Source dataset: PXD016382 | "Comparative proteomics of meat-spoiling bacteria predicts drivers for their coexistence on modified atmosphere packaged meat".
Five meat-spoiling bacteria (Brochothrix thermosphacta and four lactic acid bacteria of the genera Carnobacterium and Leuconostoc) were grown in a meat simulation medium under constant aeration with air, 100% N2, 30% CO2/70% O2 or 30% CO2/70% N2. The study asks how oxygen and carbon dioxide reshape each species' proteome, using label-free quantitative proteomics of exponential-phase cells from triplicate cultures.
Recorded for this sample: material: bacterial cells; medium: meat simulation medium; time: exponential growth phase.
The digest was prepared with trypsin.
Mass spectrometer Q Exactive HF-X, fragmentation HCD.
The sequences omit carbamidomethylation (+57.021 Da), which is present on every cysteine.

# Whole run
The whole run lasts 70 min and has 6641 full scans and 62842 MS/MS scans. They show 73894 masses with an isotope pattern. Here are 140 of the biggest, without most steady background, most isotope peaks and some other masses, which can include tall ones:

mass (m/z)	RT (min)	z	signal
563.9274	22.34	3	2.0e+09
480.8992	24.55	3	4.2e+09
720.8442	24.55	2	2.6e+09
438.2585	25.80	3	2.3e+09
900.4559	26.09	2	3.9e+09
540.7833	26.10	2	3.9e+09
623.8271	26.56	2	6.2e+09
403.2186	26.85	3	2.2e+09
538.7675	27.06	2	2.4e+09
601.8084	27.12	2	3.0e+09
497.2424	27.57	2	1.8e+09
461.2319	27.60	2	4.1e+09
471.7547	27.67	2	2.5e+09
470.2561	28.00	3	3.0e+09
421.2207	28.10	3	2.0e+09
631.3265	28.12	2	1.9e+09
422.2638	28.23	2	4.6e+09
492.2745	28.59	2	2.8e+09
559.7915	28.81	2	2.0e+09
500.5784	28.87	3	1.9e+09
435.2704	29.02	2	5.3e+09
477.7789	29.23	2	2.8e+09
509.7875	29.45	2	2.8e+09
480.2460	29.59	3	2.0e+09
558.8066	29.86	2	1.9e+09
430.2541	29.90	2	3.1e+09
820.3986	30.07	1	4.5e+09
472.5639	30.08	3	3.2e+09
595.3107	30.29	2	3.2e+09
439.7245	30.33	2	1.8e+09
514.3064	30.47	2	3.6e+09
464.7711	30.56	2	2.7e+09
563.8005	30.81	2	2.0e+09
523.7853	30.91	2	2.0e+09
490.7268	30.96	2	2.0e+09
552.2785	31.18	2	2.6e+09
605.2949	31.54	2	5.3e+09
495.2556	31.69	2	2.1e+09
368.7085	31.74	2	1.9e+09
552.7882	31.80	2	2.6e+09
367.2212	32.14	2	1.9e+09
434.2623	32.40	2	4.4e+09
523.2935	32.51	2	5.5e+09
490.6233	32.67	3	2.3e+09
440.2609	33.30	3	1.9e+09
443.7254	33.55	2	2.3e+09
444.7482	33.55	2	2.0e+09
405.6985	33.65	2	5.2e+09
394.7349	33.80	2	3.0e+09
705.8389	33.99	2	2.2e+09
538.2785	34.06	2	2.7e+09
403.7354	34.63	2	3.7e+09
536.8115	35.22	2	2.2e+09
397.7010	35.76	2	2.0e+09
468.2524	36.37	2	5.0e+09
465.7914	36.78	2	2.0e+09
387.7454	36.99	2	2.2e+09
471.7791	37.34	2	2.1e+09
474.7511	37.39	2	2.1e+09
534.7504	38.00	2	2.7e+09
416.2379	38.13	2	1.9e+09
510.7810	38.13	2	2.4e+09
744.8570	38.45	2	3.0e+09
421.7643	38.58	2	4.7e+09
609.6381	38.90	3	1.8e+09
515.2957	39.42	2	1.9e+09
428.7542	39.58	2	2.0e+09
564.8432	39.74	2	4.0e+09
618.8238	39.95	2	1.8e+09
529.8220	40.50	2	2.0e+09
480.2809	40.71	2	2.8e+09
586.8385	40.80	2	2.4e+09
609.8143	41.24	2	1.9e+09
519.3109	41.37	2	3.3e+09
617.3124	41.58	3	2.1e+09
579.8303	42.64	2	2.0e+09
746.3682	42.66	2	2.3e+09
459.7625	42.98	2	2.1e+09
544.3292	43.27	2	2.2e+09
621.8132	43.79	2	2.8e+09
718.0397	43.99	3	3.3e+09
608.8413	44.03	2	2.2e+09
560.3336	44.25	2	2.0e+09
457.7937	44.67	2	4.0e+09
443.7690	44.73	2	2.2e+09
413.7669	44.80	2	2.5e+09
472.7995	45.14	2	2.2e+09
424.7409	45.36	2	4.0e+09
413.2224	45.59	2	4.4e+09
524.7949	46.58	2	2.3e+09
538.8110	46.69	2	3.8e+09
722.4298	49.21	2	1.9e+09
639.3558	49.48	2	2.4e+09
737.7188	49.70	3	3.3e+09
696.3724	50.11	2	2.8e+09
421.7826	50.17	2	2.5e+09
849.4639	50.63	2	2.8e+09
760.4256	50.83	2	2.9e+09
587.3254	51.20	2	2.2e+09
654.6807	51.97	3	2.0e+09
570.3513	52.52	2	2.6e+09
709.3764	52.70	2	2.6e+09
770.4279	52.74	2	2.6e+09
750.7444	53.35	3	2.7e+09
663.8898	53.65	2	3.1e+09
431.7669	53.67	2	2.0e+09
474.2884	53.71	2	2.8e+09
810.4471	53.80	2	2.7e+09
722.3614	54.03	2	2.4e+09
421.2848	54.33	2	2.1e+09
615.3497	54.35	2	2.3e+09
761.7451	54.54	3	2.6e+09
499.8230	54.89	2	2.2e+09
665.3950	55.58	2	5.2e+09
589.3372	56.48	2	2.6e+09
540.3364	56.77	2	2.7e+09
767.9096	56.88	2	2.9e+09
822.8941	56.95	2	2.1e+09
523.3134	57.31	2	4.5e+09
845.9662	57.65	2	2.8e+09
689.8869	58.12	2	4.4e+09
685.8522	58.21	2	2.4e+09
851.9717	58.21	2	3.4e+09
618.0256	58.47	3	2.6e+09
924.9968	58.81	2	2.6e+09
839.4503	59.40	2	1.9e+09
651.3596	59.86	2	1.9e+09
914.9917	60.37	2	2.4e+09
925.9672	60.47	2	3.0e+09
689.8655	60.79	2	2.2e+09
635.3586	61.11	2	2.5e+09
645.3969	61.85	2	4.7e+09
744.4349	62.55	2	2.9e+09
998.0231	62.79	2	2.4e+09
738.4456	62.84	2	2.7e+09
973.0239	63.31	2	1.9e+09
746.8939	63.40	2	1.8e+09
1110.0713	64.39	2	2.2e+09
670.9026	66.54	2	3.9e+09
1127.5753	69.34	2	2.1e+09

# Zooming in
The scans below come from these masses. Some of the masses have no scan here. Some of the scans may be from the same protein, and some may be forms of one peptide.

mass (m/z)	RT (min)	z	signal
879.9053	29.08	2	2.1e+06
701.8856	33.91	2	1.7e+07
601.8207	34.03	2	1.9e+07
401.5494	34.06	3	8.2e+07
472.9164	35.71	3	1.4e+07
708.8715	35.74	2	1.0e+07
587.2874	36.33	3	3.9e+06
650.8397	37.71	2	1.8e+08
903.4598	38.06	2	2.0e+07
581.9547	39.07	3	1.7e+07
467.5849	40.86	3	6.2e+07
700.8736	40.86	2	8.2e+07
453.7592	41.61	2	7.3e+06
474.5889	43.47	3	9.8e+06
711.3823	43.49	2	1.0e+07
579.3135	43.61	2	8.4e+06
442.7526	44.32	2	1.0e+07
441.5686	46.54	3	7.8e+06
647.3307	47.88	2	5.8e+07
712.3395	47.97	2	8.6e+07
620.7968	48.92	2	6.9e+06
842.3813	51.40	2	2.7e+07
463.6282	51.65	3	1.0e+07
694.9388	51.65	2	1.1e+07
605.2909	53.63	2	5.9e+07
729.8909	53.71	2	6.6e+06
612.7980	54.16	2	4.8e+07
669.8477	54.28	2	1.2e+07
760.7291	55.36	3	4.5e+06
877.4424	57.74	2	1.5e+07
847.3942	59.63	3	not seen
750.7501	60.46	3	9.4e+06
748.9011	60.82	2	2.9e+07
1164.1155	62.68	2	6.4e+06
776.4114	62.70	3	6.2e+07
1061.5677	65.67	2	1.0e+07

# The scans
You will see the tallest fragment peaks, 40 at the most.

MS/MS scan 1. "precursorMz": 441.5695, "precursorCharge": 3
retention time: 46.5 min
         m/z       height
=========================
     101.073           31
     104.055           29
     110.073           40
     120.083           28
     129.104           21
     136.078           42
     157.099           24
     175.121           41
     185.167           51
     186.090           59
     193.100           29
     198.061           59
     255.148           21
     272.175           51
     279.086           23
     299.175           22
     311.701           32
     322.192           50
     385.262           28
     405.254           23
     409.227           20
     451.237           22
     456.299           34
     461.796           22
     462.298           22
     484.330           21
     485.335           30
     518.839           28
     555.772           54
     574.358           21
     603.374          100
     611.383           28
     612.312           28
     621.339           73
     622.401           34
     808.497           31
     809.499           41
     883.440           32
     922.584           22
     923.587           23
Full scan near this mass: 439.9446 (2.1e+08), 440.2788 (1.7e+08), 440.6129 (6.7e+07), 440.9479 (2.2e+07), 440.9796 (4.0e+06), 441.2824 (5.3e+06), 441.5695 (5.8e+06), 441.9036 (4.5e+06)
Best candidate: VLGSMVDGIEFR, probability 75%
Marked peaks: 621.339 (y_5), 555.772 (y_10^2), 185.167 (a_2), 322.192 (y_2), 175.121 (y_1), 104.055 (imm. M), 120.083 (imm. F), 612.312 (y_11^2), 451.237 (y_3)

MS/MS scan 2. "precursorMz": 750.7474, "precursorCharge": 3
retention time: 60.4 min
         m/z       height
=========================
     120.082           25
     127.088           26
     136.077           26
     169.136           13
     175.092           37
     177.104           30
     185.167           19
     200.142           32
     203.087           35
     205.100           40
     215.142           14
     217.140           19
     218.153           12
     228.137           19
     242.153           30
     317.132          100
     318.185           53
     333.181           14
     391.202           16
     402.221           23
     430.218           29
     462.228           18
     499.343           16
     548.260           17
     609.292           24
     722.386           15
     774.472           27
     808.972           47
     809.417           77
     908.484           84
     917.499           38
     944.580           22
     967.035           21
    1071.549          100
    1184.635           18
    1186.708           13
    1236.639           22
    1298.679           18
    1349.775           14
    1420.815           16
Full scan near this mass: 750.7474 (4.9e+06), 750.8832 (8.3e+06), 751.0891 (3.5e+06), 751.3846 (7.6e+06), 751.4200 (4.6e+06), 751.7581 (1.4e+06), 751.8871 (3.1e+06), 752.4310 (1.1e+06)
Best candidate: GFIVGCPVAYELGIGFAPVRK, probability 90%
Marked peaks: 317.132 (VGC internal), 318.185 (b_3), 808.972 (y_15^2), 205.100 (b_2), 917.499 (y_17^2), 177.104 (a_2), 430.218 (IVGC internal), 774.472 (y_7), 136.077 (imm. Y), 120.082 (imm. F), 944.580 (y_9), 967.035 (y_18^2), 228.137 (GIG internal), 1420.815 (y_13), 499.343 (y_4), 1349.775 (y_12), 1186.708 (y_11)

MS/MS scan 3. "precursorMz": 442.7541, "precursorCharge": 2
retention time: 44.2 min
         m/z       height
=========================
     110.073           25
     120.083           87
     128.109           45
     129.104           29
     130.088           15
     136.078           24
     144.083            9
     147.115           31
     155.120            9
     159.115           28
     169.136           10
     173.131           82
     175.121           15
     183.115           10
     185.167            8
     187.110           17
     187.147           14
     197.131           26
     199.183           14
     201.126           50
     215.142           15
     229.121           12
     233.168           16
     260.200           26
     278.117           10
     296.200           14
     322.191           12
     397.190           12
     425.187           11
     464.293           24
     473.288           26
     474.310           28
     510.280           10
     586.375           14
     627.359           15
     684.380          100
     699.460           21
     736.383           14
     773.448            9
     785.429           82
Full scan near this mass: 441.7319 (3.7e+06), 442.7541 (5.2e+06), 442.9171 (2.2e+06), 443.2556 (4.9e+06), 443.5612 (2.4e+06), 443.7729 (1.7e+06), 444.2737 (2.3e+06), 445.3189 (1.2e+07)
Best candidate: VTGYGFLK, probability 99%
Marked peaks: 684.380 (y_6), 120.083 (imm. F), 785.429 (y_7), 173.131 (a_2), 201.126 (b_2), 147.115 (y_1), 129.104 (y_1-18), 260.200 (y_2), 464.293 (y_4), 136.078 (imm. Y), 627.359 (y_5), 130.088 (y_1-17), 425.187 (GYGF internal), 183.115 (b_2-18), 278.117 (GYG internal)

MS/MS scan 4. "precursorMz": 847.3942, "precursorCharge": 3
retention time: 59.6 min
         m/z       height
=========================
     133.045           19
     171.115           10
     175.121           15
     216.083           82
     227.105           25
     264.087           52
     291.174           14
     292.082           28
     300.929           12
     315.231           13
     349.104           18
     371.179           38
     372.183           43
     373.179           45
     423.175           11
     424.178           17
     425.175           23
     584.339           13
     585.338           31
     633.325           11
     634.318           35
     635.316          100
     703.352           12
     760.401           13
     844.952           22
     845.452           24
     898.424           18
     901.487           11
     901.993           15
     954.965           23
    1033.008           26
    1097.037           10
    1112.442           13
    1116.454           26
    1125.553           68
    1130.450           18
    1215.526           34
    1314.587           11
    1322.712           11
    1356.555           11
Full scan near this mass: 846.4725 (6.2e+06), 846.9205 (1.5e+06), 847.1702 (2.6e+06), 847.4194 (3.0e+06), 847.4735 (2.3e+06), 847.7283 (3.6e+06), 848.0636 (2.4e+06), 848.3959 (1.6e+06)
Best candidate: unassigned

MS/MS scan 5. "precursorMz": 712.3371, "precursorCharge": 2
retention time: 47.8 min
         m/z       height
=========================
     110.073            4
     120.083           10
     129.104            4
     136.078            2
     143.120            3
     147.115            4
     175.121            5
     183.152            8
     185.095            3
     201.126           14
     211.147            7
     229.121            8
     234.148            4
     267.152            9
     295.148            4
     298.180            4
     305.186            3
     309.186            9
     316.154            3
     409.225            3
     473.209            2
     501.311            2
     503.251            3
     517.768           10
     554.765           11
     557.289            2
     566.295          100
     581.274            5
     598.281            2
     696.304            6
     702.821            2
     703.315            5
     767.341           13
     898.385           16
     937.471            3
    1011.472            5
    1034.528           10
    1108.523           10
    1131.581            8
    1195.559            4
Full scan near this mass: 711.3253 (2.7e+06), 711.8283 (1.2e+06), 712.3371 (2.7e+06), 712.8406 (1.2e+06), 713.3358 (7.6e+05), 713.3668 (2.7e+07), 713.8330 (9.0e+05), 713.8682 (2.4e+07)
Best candidate: DISPLMADGDAYR, probability 99%
Marked peaks: 898.385 (y_8), 201.126 (a_2), 767.341 (y_7), 554.765 (y_10^2), 1108.523 (y_10), 229.121 (b_2), 696.304 (y_6), 581.274 (y_5), 175.121 (y_1), 1011.472 (y_9), 1195.559 (y_11), 298.180 (ISP internal), 409.225 (y_3), 316.154 (b_3), 136.078 (imm. Y), 598.281 (y_11^2)

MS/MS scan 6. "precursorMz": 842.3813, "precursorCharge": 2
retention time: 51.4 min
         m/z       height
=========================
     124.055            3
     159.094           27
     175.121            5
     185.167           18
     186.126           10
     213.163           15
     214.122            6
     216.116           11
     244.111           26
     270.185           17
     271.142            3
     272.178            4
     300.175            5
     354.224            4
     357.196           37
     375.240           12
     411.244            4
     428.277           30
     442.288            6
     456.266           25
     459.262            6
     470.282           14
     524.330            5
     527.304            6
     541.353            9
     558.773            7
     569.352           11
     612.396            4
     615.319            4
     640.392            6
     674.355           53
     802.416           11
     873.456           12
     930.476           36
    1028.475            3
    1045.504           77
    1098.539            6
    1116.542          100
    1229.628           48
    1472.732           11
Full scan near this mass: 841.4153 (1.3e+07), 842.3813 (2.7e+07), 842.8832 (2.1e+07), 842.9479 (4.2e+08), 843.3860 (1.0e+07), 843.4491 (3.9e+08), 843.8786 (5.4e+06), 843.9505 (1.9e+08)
Best candidate: NVGMDTCWFNPTNK, probability 60%
Marked peaks: 159.094 (imm. W), 186.126 (a_2), 459.262 (y_4), 214.122 (b_2), 271.142 (b_3)

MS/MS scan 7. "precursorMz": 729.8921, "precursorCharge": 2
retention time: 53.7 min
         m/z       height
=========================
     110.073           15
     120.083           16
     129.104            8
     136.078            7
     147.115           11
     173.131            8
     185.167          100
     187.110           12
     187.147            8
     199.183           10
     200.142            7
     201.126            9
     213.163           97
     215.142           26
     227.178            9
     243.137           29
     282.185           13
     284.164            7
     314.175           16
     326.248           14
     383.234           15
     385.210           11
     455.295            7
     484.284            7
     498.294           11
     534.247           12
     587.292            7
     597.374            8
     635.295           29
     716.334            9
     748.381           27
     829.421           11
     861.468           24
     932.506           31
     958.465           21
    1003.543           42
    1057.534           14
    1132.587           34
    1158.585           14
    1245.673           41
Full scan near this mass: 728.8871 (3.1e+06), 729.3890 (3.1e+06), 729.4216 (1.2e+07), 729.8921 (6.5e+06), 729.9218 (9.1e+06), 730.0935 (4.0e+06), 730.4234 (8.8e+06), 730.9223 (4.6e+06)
Best candidate: VSLTVEIENYYK as its M+1 isotope, probability 99%
Marked peaks: 958.465 (y_7), 383.234 (b_4-18), 1057.534 (y_8), 1158.585 (y_9), 282.185 (b_3-18), 187.110 (b_2), 147.115 (y_1), 829.421 (y_6), 716.334 (y_5), 129.104 (y_1-18), 136.078 (imm. Y), 587.292 (y_4)

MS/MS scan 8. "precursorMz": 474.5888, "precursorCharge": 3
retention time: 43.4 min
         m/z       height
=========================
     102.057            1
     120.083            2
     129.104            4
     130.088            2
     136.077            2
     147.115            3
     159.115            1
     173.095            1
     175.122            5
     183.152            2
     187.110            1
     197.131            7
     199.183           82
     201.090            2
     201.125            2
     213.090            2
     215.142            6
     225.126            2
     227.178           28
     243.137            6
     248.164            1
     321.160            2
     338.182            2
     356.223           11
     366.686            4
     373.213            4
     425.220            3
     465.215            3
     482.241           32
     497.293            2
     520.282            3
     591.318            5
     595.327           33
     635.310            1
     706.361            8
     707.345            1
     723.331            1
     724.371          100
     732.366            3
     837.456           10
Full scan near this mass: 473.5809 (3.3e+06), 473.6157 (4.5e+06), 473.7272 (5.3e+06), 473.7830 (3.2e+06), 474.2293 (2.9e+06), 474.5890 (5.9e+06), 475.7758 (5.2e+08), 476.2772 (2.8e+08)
Best candidate: KYIADVPDFPEK, probability 90%
Marked peaks: 591.318 (b_5), 373.213 (y_3), 366.686 (y_6^2), 129.104 (y_1-18), 147.115 (y_1), 732.366 (y_6), 520.282 (y_4), 120.083 (imm. F), 130.088 (y_1-17), 136.077 (imm. Y), 635.310 (y_5), 102.057 (imm. E), 187.110 (y_3^2)

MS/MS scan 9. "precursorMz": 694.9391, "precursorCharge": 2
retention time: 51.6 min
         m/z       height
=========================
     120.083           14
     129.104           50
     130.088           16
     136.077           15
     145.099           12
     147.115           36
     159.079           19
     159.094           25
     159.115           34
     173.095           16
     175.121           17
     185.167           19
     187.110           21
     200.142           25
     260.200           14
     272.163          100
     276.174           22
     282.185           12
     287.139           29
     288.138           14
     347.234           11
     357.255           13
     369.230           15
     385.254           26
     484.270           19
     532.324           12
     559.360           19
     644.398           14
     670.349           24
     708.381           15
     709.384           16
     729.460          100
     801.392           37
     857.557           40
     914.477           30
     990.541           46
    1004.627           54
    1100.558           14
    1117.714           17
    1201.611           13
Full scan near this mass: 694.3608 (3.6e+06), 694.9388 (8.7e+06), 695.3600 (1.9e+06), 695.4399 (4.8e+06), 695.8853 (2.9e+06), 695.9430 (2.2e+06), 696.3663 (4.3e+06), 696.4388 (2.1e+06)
Best candidate: TGLLFKPALTSLK, probability 99%
Marked peaks: 272.163 (b_3), 729.460 (y_7), 1004.627 (y_9), 129.104 (y_1-18), 857.557 (y_8), 147.115 (y_1), 385.254 (b_4), 276.174 (FK internal), 559.360 (y_10^2), 159.079 (b_2), 1117.714 (y_10), 130.088 (y_1-17), 120.083 (imm. F), 260.200 (y_2), 357.255 (a_4), 282.185 (PAL internal), 532.324 (b_5), 347.234 (y_3)
Probably co-isolated: SVTWLMWHTAR (2+), giving 175.121 (y_1), 187.110 (b_2), 484.270 (y_4), 670.349 (y_5), 801.392 (y_6), 914.477 (y_7), 1100.558 (y_8), 1201.611 (y_9)

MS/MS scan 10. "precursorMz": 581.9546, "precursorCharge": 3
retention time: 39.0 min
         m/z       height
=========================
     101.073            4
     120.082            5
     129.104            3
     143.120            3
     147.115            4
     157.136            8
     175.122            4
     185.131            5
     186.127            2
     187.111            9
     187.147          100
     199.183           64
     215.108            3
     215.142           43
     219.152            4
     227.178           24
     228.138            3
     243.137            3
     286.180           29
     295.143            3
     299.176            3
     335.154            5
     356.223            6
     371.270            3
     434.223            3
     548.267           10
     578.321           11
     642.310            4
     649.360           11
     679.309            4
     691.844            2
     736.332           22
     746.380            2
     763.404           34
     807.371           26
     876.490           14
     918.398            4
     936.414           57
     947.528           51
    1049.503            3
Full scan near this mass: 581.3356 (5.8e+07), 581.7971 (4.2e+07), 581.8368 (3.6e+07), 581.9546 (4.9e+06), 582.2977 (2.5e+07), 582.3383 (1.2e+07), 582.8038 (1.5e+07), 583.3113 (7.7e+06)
Best candidate: DVFVSEDTGYQKPMK, probability 90%
Marked peaks: 548.267 (b_5), 187.111 (a_2), 120.082 (imm. F), 147.115 (y_1), 642.310 (y_11^2), 1049.503 (y_9-18), 691.844 (y_12^2)

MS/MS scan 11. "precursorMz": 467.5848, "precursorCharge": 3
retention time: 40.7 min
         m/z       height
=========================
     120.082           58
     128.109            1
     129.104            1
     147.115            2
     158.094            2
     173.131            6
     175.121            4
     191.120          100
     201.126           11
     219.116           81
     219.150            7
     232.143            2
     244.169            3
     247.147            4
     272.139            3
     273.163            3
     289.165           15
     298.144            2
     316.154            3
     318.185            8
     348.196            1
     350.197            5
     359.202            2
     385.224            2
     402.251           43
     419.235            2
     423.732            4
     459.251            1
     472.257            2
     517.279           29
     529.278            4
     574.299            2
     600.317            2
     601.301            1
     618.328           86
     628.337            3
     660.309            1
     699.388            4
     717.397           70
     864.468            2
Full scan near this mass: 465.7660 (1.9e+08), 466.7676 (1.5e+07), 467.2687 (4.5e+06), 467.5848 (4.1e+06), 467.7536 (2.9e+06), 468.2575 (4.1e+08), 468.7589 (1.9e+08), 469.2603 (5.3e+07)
Best candidate: DKGVEMIVGPEAR, probability 90%
Marked peaks: 529.278 (y_5), 175.121 (y_1), 273.163 (a_3), 158.094 (y_1-17), 472.257 (y_4), 660.309 (b_6)
Probably co-isolated: AFVTDIGGR (2+), giving 219.116 (b_2), 232.143 (y_2), 289.165 (y_3), 318.185 (b_3), 402.251 (y_4), 419.235 (b_4), 517.279 (y_5), 618.328 (y_6), 717.397 (y_7), 864.468 (y_8)

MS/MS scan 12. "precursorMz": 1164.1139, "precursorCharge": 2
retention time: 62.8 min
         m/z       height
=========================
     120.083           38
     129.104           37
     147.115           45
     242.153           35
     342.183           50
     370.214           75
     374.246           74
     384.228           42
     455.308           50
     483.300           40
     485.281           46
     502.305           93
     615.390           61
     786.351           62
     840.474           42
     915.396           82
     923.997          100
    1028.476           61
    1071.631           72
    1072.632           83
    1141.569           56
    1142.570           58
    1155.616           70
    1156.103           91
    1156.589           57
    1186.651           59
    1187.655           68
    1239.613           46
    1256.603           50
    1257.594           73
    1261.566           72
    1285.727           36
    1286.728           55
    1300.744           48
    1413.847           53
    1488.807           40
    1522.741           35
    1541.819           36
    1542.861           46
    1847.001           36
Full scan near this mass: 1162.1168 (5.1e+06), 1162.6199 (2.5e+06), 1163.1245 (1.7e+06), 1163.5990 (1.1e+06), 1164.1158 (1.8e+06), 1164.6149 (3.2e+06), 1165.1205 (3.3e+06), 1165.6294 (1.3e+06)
Best candidate: GYLEEGHELIDGAQSLIQNLK, probability 90%
Marked peaks: 923.997 (y_17-18^2), 502.305 (y_4), 1072.632 (y_10 isotope), 915.396 (b_8), 374.246 (y_3), 1071.631 (y_10), 1187.655 (y_11 isotope), 786.351 (b_7), 1028.476 (b_9), 615.390 (y_5), 1186.651 (y_11), 1142.570 (b_10 isotope), 1141.569 (b_10), 1256.603 (b_11), 485.281 (y_4-17), 147.115 (y_1), 129.104 (y_1-18), 1847.001 (y_17-18)

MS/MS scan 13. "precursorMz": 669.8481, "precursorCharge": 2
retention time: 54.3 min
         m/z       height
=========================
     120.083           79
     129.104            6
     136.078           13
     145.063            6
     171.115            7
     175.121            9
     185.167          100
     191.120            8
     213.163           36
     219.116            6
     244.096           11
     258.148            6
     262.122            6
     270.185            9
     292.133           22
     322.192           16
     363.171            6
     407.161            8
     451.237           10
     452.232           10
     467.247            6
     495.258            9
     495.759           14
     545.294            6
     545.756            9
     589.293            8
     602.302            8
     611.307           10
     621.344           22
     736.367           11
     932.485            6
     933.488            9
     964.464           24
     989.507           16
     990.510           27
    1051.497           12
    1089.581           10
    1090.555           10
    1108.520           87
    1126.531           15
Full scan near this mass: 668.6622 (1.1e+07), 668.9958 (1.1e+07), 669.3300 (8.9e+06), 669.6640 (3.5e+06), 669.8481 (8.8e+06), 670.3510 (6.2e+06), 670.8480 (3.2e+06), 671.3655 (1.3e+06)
Best candidate: VLGSM[Oxidation]VDGIEFR, probability 75%
Marked peaks: 185.167 (a_2), 1108.520 (y_10-18), 120.083 (imm. F), 213.163 (b_2), 964.464 (y_8-18), 621.344 (y_5), 322.192 (y_2), 1126.531 (y_10), 1051.497 (y_9-18), 736.367 (y_6), 451.237 (y_3), 611.307 (y_11-18^2), 270.185 (b_3), 175.121 (y_1), 171.115 (LG internal), 145.063 (GS internal), 258.148 (LGS internal)

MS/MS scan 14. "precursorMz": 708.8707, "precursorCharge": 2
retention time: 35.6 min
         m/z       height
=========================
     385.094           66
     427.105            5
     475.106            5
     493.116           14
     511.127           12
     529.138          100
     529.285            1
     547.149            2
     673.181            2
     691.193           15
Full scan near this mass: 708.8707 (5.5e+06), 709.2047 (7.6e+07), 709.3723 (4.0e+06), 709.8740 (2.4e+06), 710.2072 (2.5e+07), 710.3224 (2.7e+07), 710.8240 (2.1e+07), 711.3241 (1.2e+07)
Best candidate: DKGVEM[Oxidation]IVGPEAR, probability 60%
Marked peaks: no ion series assigned

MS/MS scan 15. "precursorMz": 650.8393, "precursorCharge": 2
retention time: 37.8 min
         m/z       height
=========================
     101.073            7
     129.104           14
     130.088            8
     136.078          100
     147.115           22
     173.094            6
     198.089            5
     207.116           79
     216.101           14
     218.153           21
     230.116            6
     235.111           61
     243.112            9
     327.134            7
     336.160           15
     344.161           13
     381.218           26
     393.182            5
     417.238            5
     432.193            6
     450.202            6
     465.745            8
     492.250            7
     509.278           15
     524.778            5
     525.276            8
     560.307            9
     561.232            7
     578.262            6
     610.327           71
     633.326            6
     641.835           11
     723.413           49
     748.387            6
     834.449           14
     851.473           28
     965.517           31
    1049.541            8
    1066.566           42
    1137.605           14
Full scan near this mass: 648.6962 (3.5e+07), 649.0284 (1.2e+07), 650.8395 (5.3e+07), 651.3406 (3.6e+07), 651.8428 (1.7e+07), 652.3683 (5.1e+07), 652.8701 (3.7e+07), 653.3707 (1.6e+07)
Best candidate: YATNQITQYAK, probability 99%
Marked peaks: 136.078 (imm. Y), 207.116 (a_2), 610.327 (y_5), 235.111 (b_2), 723.413 (y_6), 1066.566 (y_9), 965.517 (y_8), 851.473 (y_7), 381.218 (y_3), 147.115 (y_1), 218.153 (y_2), 509.278 (y_4), 336.160 (b_3), 834.449 (y_7-17), 129.104 (y_1-18), 1137.605 (y_10), 216.101 (TN internal), 344.161 (TNQ internal), 641.835 (prec-18^2), 243.112 (NQ internal), 130.088 (y_1-17), 525.276 (y_9-17^2), 1049.541 (y_9-17), 492.250 (y_4-17), 561.232 (b_5-17), 101.073 (imm. Q), 230.116 (TQ internal), 450.202 (b_4), 173.094 (AT internal), 578.262 (b_5), 432.193 (b_4-18), 198.089 (TN-18 internal), 417.238 (y_7-18^2), 524.778 (y_9-18^2), 393.182 (TQY internal)

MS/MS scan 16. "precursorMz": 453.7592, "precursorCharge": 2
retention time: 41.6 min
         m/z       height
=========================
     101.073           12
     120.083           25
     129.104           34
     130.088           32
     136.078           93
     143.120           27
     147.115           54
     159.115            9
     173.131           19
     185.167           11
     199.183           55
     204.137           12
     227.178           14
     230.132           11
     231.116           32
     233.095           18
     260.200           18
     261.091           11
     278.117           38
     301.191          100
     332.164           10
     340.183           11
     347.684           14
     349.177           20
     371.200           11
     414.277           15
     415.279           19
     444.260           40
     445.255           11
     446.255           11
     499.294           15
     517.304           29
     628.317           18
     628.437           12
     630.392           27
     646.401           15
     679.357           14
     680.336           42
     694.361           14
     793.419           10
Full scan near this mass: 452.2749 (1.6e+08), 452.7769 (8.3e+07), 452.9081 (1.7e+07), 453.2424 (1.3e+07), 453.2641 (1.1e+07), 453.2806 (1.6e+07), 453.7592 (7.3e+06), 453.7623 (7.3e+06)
Best candidate: LLFEEQK, probability 30%
Marked peaks: 199.183 (a_2), 147.115 (y_1), 680.336 (y_5), 130.088 (y_1-17), 120.083 (imm. F), 227.178 (b_2), 793.419 (y_6)

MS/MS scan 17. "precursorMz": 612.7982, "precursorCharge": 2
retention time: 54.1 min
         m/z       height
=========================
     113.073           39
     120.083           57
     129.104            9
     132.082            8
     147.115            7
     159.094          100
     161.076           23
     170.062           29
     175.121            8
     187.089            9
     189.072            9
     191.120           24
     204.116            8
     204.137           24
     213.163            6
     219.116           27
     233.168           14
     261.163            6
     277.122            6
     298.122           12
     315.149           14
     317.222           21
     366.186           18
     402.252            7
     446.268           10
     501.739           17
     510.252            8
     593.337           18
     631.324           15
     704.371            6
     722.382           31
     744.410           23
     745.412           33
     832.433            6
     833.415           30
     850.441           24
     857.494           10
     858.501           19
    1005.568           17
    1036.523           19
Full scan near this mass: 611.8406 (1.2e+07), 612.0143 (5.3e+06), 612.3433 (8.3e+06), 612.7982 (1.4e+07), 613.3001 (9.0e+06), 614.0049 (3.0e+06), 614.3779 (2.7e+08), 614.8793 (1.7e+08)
Best candidate: GMWQEFELGK, probability 99%
Marked peaks: 159.094 (imm. W), 120.083 (imm. F), 722.382 (y_6), 833.415 (y_7-17), 850.441 (y_7), 204.137 (y_2), 161.076 (a_2), 317.222 (y_3), 1036.523 (y_8), 593.337 (y_5), 315.149 (WQ internal), 446.268 (y_4), 129.104 (y_1-18), 189.072 (b_2), 510.252 (y_8-17^2), 147.115 (y_1), 704.371 (y_6-18), 832.433 (y_7-18), 277.122 (EF internal)
Probably co-isolated: AFFIINDVQR (2+), giving 175.121 (y_1), 219.116 (b_2), 366.186 (b_3), 402.252 (y_3), 631.324 (y_5), 744.410 (y_6), 857.494 (y_7)

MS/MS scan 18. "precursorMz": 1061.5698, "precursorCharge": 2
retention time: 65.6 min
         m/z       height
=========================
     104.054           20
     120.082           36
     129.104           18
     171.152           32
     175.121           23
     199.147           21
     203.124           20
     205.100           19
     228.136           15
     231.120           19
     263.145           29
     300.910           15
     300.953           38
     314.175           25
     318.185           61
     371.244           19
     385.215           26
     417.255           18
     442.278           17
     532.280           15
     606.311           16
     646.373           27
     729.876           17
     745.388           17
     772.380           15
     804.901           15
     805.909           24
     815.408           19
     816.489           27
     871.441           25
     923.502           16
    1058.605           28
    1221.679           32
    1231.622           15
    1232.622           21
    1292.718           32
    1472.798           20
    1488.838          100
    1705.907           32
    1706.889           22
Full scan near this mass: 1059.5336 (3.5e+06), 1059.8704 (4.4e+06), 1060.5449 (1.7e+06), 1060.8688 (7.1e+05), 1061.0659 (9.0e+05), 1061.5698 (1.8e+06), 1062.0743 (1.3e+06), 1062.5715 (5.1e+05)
Against scan 2, the neutral mass is about 128.10 Da lighter. The peaks in common include scan 2's b_2 and b_3. Moved by the same mass: that scan's y_4 to 371.244 (y_3 here), y_7 to 646.373 (y_6 here), y_9 to 816.489 (y_8 here), y_11 to 1058.605 (y_10 here), y_12 to 1221.679 (y_11 here).
Best candidate: GFIVGCPVAYELGIGFAPVR, probability 90%
Marked peaks: 1488.838 (y_14), 318.185 (b_3), 120.082 (imm. F), 1221.679 (y_11), 1292.718 (y_12), 1705.907 (y_16), 1058.605 (y_10), 646.373 (y_6), 816.489 (y_8), 175.121 (y_1), 371.244 (y_3), 205.100 (b_2), 417.255 (b_4), 442.278 (y_4), 228.136 (GIG internal)

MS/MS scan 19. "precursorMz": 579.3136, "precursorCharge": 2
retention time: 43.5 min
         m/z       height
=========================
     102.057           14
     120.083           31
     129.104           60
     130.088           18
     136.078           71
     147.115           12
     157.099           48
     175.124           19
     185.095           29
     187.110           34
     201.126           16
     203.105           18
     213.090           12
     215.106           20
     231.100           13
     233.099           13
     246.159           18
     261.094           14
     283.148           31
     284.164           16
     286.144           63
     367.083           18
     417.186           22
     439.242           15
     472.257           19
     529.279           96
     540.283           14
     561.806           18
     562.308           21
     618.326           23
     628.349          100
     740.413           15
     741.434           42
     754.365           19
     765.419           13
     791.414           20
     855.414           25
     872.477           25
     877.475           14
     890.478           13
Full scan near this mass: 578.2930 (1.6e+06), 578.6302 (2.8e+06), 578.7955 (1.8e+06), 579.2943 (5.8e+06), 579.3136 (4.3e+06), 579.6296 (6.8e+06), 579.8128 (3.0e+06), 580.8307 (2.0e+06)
Relative to scan 11, the neutral mass is about 243.12 Da lighter. The peaks in common include scan 11's y_4 and y_5. Moved by the same mass: that scan's b_6 to 417.186 (b_4 here).
Best candidate: GVEMIVGPEAR, probability 99%
Marked peaks: 628.349 (y_6), 529.279 (y_5), 286.144 (b_3), 129.104 (a_2), 157.099 (b_2), 741.434 (y_7), 872.477 (y_8), 417.186 (b_4), 472.257 (y_4), 246.159 (y_2), 261.094 (EM internal), 102.057 (imm. E), 233.099 (EM-28 internal)

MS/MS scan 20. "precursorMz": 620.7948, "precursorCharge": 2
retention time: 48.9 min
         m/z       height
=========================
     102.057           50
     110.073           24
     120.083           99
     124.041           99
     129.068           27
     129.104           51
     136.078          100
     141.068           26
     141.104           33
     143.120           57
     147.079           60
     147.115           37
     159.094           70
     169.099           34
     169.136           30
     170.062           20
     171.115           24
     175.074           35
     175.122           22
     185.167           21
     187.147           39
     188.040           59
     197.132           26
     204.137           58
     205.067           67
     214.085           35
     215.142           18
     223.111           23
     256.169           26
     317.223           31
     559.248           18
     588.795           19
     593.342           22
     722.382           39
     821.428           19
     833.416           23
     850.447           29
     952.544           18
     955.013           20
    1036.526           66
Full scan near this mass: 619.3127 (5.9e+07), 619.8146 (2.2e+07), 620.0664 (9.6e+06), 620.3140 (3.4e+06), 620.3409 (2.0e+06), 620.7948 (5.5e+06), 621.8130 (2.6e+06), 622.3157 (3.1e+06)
Relative to scan 17, the neutral mass is about 15.99 Da heavier. Recurring here: that scan's y_1, y_2, y_3, y_5, y_6, y_7 and y_8. Moved by the same mass: scan 17's b_2 to 205.067.
Best candidate: GM[Oxidation]WQEFELGK, probability 99%
Marked peaks: 120.083 (imm. F), 159.094 (imm. W), 205.067 (b_2), 1036.526 (y_8), 204.137 (y_2), 129.104 (y_1-18), 102.057 (imm. E), 722.382 (y_6), 147.115 (y_1), 317.223 (y_3), 850.447 (y_7), 141.068 (b_2-64), 833.416 (y_7-17), 593.342 (y_5), 588.795 (prec-64^2)

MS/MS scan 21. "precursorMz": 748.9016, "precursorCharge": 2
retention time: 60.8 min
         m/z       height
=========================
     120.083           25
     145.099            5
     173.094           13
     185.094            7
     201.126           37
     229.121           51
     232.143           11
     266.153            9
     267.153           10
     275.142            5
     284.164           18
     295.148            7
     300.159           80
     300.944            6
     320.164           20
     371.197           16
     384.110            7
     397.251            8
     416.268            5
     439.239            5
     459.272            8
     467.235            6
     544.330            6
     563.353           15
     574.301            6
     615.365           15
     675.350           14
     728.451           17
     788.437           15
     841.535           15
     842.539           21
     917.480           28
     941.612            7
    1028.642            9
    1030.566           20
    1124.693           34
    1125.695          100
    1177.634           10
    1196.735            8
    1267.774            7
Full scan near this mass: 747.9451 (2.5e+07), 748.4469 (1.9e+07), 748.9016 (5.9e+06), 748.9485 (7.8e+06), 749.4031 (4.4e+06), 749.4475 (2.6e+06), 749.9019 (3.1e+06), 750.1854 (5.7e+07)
Best candidate: TAFFIELTDLNGR, probability 99%
Marked peaks: 917.480 (y_8), 120.083 (imm. F), 320.164 (b_3), 1030.566 (y_9), 788.437 (y_7), 675.350 (y_6), 173.094 (b_2), 232.143 (y_2), 1177.634 (y_10), 459.272 (y_4), 574.301 (y_5), 467.235 (b_4), 439.239 (a_4), 145.099 (a_2)

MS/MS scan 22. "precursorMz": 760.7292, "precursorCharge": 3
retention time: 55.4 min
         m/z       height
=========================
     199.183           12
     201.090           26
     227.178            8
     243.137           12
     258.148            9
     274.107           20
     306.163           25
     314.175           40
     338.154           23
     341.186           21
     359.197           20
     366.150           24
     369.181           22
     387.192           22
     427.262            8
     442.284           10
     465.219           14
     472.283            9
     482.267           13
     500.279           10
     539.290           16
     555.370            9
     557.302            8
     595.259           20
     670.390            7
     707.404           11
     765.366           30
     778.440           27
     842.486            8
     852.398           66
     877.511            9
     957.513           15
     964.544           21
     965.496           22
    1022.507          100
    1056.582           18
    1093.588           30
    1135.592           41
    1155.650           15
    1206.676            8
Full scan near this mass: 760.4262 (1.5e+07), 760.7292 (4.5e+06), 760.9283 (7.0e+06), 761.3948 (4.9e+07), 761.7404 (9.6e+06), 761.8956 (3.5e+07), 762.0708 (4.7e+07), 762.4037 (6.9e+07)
Best candidate: ETIEVSYGLEYGSDILQVHK, probability 40% / NRHDIHIIEERDYITNNK, probability 10%
More than one sequence is compatible with the scan.
Marked peaks (best match): no ion series assigned

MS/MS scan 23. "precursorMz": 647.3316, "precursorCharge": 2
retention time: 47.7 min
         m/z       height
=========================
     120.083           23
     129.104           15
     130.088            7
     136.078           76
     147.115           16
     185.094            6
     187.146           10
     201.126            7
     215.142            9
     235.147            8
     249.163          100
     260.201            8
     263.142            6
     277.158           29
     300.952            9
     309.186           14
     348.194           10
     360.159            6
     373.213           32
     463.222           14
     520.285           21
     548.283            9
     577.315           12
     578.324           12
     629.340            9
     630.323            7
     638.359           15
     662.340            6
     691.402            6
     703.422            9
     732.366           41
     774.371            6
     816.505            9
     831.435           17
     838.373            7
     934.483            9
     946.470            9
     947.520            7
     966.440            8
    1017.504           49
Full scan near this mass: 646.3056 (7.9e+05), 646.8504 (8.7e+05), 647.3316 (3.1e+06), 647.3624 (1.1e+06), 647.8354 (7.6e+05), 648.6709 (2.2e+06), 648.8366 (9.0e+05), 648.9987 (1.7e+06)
Against scan 8, this peptide measures about 128.10 Da lighter. Recurring here: scan 8's y_1, y_3, y_4 and y_6. Moved by the same mass: that scan's b_5 to 463.222 (b_4 here).
Best candidate: YIADVPDFPEK, probability 99%
Marked peaks: 249.163 (a_2), 136.078 (imm. Y), 1017.504 (y_9), 732.366 (y_6), 373.213 (y_3), 277.158 (b_2), 120.083 (imm. F), 520.285 (y_4), 831.435 (y_7), 147.115 (y_1), 129.104 (y_1-18), 463.222 (b_4), 348.194 (b_3), 946.470 (y_8), 130.088 (y_1-17), 774.371 (b_7), 360.159 (PDF internal)

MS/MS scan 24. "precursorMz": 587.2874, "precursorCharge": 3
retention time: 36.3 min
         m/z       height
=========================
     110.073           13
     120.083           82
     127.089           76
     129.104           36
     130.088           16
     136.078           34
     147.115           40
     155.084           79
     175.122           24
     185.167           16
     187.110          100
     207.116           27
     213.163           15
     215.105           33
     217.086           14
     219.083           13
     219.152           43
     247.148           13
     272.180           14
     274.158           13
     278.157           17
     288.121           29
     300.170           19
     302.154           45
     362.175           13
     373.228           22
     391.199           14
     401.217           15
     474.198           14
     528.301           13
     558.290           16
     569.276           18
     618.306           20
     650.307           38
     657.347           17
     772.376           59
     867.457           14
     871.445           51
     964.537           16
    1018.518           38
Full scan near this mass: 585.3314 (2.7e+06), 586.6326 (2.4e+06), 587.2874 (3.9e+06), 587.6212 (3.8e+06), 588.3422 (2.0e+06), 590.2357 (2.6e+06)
Best candidate: DVFVSEDTGYQKPM[Oxidation]K, probability 90%
Marked peaks: 187.110 (a_2), 120.083 (imm. F), 147.115 (y_1), 650.307 (y_11^2), 129.104 (y_1-18), 136.078 (imm. Y), 215.105 (b_2), 618.306 (y_11-64^2), 130.088 (y_1-17), 867.457 (y_7), 362.175 (b_3)

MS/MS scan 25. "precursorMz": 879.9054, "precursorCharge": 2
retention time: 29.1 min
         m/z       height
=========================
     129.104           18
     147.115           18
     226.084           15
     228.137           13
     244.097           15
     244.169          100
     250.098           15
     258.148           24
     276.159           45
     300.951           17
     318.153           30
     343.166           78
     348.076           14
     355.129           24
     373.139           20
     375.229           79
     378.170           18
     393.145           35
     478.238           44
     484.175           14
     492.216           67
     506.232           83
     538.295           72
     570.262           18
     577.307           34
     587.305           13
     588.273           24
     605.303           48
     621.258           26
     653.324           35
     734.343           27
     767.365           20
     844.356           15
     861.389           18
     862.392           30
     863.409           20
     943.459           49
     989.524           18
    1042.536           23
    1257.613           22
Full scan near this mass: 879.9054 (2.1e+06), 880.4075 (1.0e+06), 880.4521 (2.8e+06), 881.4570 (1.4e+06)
Best candidate: ENEESQVNNQEDVPK, probability 99%
Marked peaks: 244.169 (y_2), 943.459 (y_8), 355.129 (b_3-18), 1042.536 (y_9), 1257.613 (y_11), 373.139 (b_3), 147.115 (y_1), 129.104 (y_1-18), 226.084 (b_2-18), 244.097 (b_2), 484.175 (b_4-18), 587.305 (y_5)

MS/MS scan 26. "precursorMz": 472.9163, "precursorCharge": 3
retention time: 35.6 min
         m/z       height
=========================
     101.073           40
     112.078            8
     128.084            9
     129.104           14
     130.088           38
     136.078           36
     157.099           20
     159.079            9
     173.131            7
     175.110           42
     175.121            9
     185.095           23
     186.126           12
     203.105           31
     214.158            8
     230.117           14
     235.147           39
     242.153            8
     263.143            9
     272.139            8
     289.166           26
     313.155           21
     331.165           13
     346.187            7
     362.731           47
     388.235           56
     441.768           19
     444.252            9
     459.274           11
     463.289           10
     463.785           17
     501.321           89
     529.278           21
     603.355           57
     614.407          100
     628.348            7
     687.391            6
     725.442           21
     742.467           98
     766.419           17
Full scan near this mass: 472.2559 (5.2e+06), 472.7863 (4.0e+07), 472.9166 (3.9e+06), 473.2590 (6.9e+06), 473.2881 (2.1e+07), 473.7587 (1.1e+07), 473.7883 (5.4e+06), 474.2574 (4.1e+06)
Best candidate: DKGVEM[Oxidation]IVGPEAR, probability 90%
Marked peaks: 529.278 (y_5), 175.121 (y_1), 628.348 (y_6)

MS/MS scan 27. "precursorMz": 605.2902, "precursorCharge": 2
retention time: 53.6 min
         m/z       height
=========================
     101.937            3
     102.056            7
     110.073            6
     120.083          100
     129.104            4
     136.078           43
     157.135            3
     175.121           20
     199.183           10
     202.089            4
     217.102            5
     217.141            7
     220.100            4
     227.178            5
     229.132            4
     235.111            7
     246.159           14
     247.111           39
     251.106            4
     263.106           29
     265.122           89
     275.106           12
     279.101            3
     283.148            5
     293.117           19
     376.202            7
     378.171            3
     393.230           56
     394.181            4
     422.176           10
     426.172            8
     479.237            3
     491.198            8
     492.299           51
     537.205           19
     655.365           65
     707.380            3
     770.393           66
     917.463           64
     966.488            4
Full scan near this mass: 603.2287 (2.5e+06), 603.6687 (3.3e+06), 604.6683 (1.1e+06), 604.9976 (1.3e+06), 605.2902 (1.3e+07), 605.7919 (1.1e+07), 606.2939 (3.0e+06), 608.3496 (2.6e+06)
Best candidate: EYFDYVFAR, probability 99%
Marked peaks: 120.083 (imm. F), 265.122 (a_2), 770.393 (y_6), 655.365 (y_5), 917.463 (y_7), 393.230 (y_3), 492.299 (y_4), 136.078 (imm. Y), 263.106 (FD internal), 175.121 (y_1), 537.205 (b_4-18), 293.117 (b_2), 246.159 (y_2), 275.106 (b_2-18), 422.176 (b_3-18), 426.172 (YFD internal), 235.111 (FD-28 internal), 376.202 (y_3-17), 102.056 (a_1), 229.132 (y_2-17), 251.106 (DY-28 internal), 279.101 (DY internal), 378.171 (DYV internal)

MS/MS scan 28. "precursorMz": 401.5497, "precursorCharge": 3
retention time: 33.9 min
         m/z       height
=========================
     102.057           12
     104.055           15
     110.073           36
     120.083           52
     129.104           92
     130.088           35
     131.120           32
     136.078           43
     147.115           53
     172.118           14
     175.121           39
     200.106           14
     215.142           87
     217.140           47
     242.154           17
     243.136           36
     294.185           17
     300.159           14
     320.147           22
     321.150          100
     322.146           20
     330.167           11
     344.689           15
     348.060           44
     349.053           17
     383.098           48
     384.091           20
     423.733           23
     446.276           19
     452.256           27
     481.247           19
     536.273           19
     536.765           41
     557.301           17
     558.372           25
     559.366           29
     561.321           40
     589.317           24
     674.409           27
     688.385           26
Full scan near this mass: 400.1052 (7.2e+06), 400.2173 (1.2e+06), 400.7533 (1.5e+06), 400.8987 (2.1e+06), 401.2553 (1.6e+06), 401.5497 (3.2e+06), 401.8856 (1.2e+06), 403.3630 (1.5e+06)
Best candidate: LQDSGLHSAFK, probability 99%
Marked peaks: 129.104 (y_1-18), 147.115 (y_1), 120.083 (imm. F), 536.765 (y_10-17^2), 110.073 (imm. H), 130.088 (y_1-17), 452.256 (y_4), 589.317 (y_5), 423.733 (y_8^2), 536.273 (y_10-18^2), 481.247 (y_9^2), 242.154 (b_2), 294.185 (y_2)

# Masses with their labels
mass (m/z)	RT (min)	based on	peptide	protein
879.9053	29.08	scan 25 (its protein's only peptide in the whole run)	ENEESQVNNQEDVPK	Lipoprotein (A0AAW9JZ25) (rests on one peptide)
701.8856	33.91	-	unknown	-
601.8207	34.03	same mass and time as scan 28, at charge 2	LQDSGLHSAFK	YjjG family noncanonical pyrimidine nucleotidase (A0AAW9JPT9)
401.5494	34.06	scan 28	LQDSGLHSAFK	YjjG family noncanonical pyrimidine nucleotidase (A0AAW9JPT9)
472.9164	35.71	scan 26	DKGVEM[Oxidation]IVGPEAR	apt
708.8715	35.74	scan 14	DKGVEM[Oxidation]IVGPEAR (uncertain)	apt, if the peptide is right
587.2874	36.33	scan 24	DVFVSEDTGYQKPM[Oxidation]K	YjjG family noncanonical pyrimidine nucleotidase (A0AAW9JPT9)
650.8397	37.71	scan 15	YATNQITQYAK	apt
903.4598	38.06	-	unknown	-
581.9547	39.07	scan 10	DVFVSEDTGYQKPMK	YjjG family noncanonical pyrimidine nucleotidase (A0AAW9JPT9)
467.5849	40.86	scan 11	DKGVEMIVGPEAR	apt
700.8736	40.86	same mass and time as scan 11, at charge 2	DKGVEMIVGPEAR	apt
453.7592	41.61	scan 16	LLFEEQK (only a guess)	YjjG family noncanonical pyrimidine nucleotidase (A0AAW9JPT9), if the peptide is right
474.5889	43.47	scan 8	KYIADVPDFPEK	apt
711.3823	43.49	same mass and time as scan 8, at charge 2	KYIADVPDFPEK	apt
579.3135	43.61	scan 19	GVEMIVGPEAR	apt
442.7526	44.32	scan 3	VTGYGFLK	SRPBCC family protein (A0AAW9K9C8)
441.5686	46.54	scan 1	VLGSMVDGIEFR (uncertain)	-
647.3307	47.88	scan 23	YIADVPDFPEK	apt
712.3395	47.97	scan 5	DISPLMADGDAYR	apt
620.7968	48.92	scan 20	GM[Oxidation]WQEFELGK	YjjG family noncanonical pyrimidine nucleotidase (A0AAW9JPT9)
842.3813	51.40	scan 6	NVGMDTCWFNPTNK (uncertain)	YjjG family noncanonical pyrimidine nucleotidase (A0AAW9JPT9), if the peptide is right
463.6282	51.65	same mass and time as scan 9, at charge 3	TGLLFKPALTSLK	SRPBCC family protein (A0AAW9K9C8)
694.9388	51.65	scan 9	TGLLFKPALTSLK	SRPBCC family protein (A0AAW9K9C8)
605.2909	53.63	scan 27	EYFDYVFAR	YjjG family noncanonical pyrimidine nucleotidase (A0AAW9JPT9)
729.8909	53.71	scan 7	VSLTVEIENYYK as its M+1 isotope	YjjG family noncanonical pyrimidine nucleotidase (A0AAW9JPT9)
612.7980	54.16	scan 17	GMWQEFELGK	YjjG family noncanonical pyrimidine nucleotidase (A0AAW9JPT9)
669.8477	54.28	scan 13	VLGSM[Oxidation]VDGIEFR (uncertain)	-
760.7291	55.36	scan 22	ETIEVSYGLEYGSDILQVHK (only a guess)	apt, if the peptide is right
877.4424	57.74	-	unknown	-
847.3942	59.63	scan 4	unknown	-
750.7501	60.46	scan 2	GFIVGCPVAYELGIGFAPVRK	apt
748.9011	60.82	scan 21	TAFFIELTDLNGR	apt
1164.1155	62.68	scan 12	GYLEEGHELIDGAQSLIQNLK	YjjG family noncanonical pyrimidine nucleotidase (A0AAW9JPT9)
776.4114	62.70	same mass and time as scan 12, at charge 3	GYLEEGHELIDGAQSLIQNLK	YjjG family noncanonical pyrimidine nucleotidase (A0AAW9JPT9)
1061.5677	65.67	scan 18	GFIVGCPVAYELGIGFAPVR	apt

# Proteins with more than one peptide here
- Scans 2, 5, 8, 11, 15, 18, 19, 21, 23 and 26: 9 peptides of Adenine phosphoribosyltransferase (apt, A0AAW9JNY2). These scans cover residues 5-16, 22-79 and 144-156 of its 170 residues. Scans 14 and 22 may belong here too.
- Scans 3 and 9: 2 peptides of SRPBCC family protein (RAK27_16010, A0AAW9K9C8). These scans cover residues 86-93 and 116-128 of its 148 residues.
- Scans 7, 10, 12, 17, 20, 24, 27 and 28: 6 peptides of YjjG family noncanonical pyrimidine nucleotidase (RAK27_01575, A0AAW9JPT9). These scans cover residues 35-46, 51-60, 93-113 and 133-167 of its 228 residues. Scans 6 and 16 may belong here too.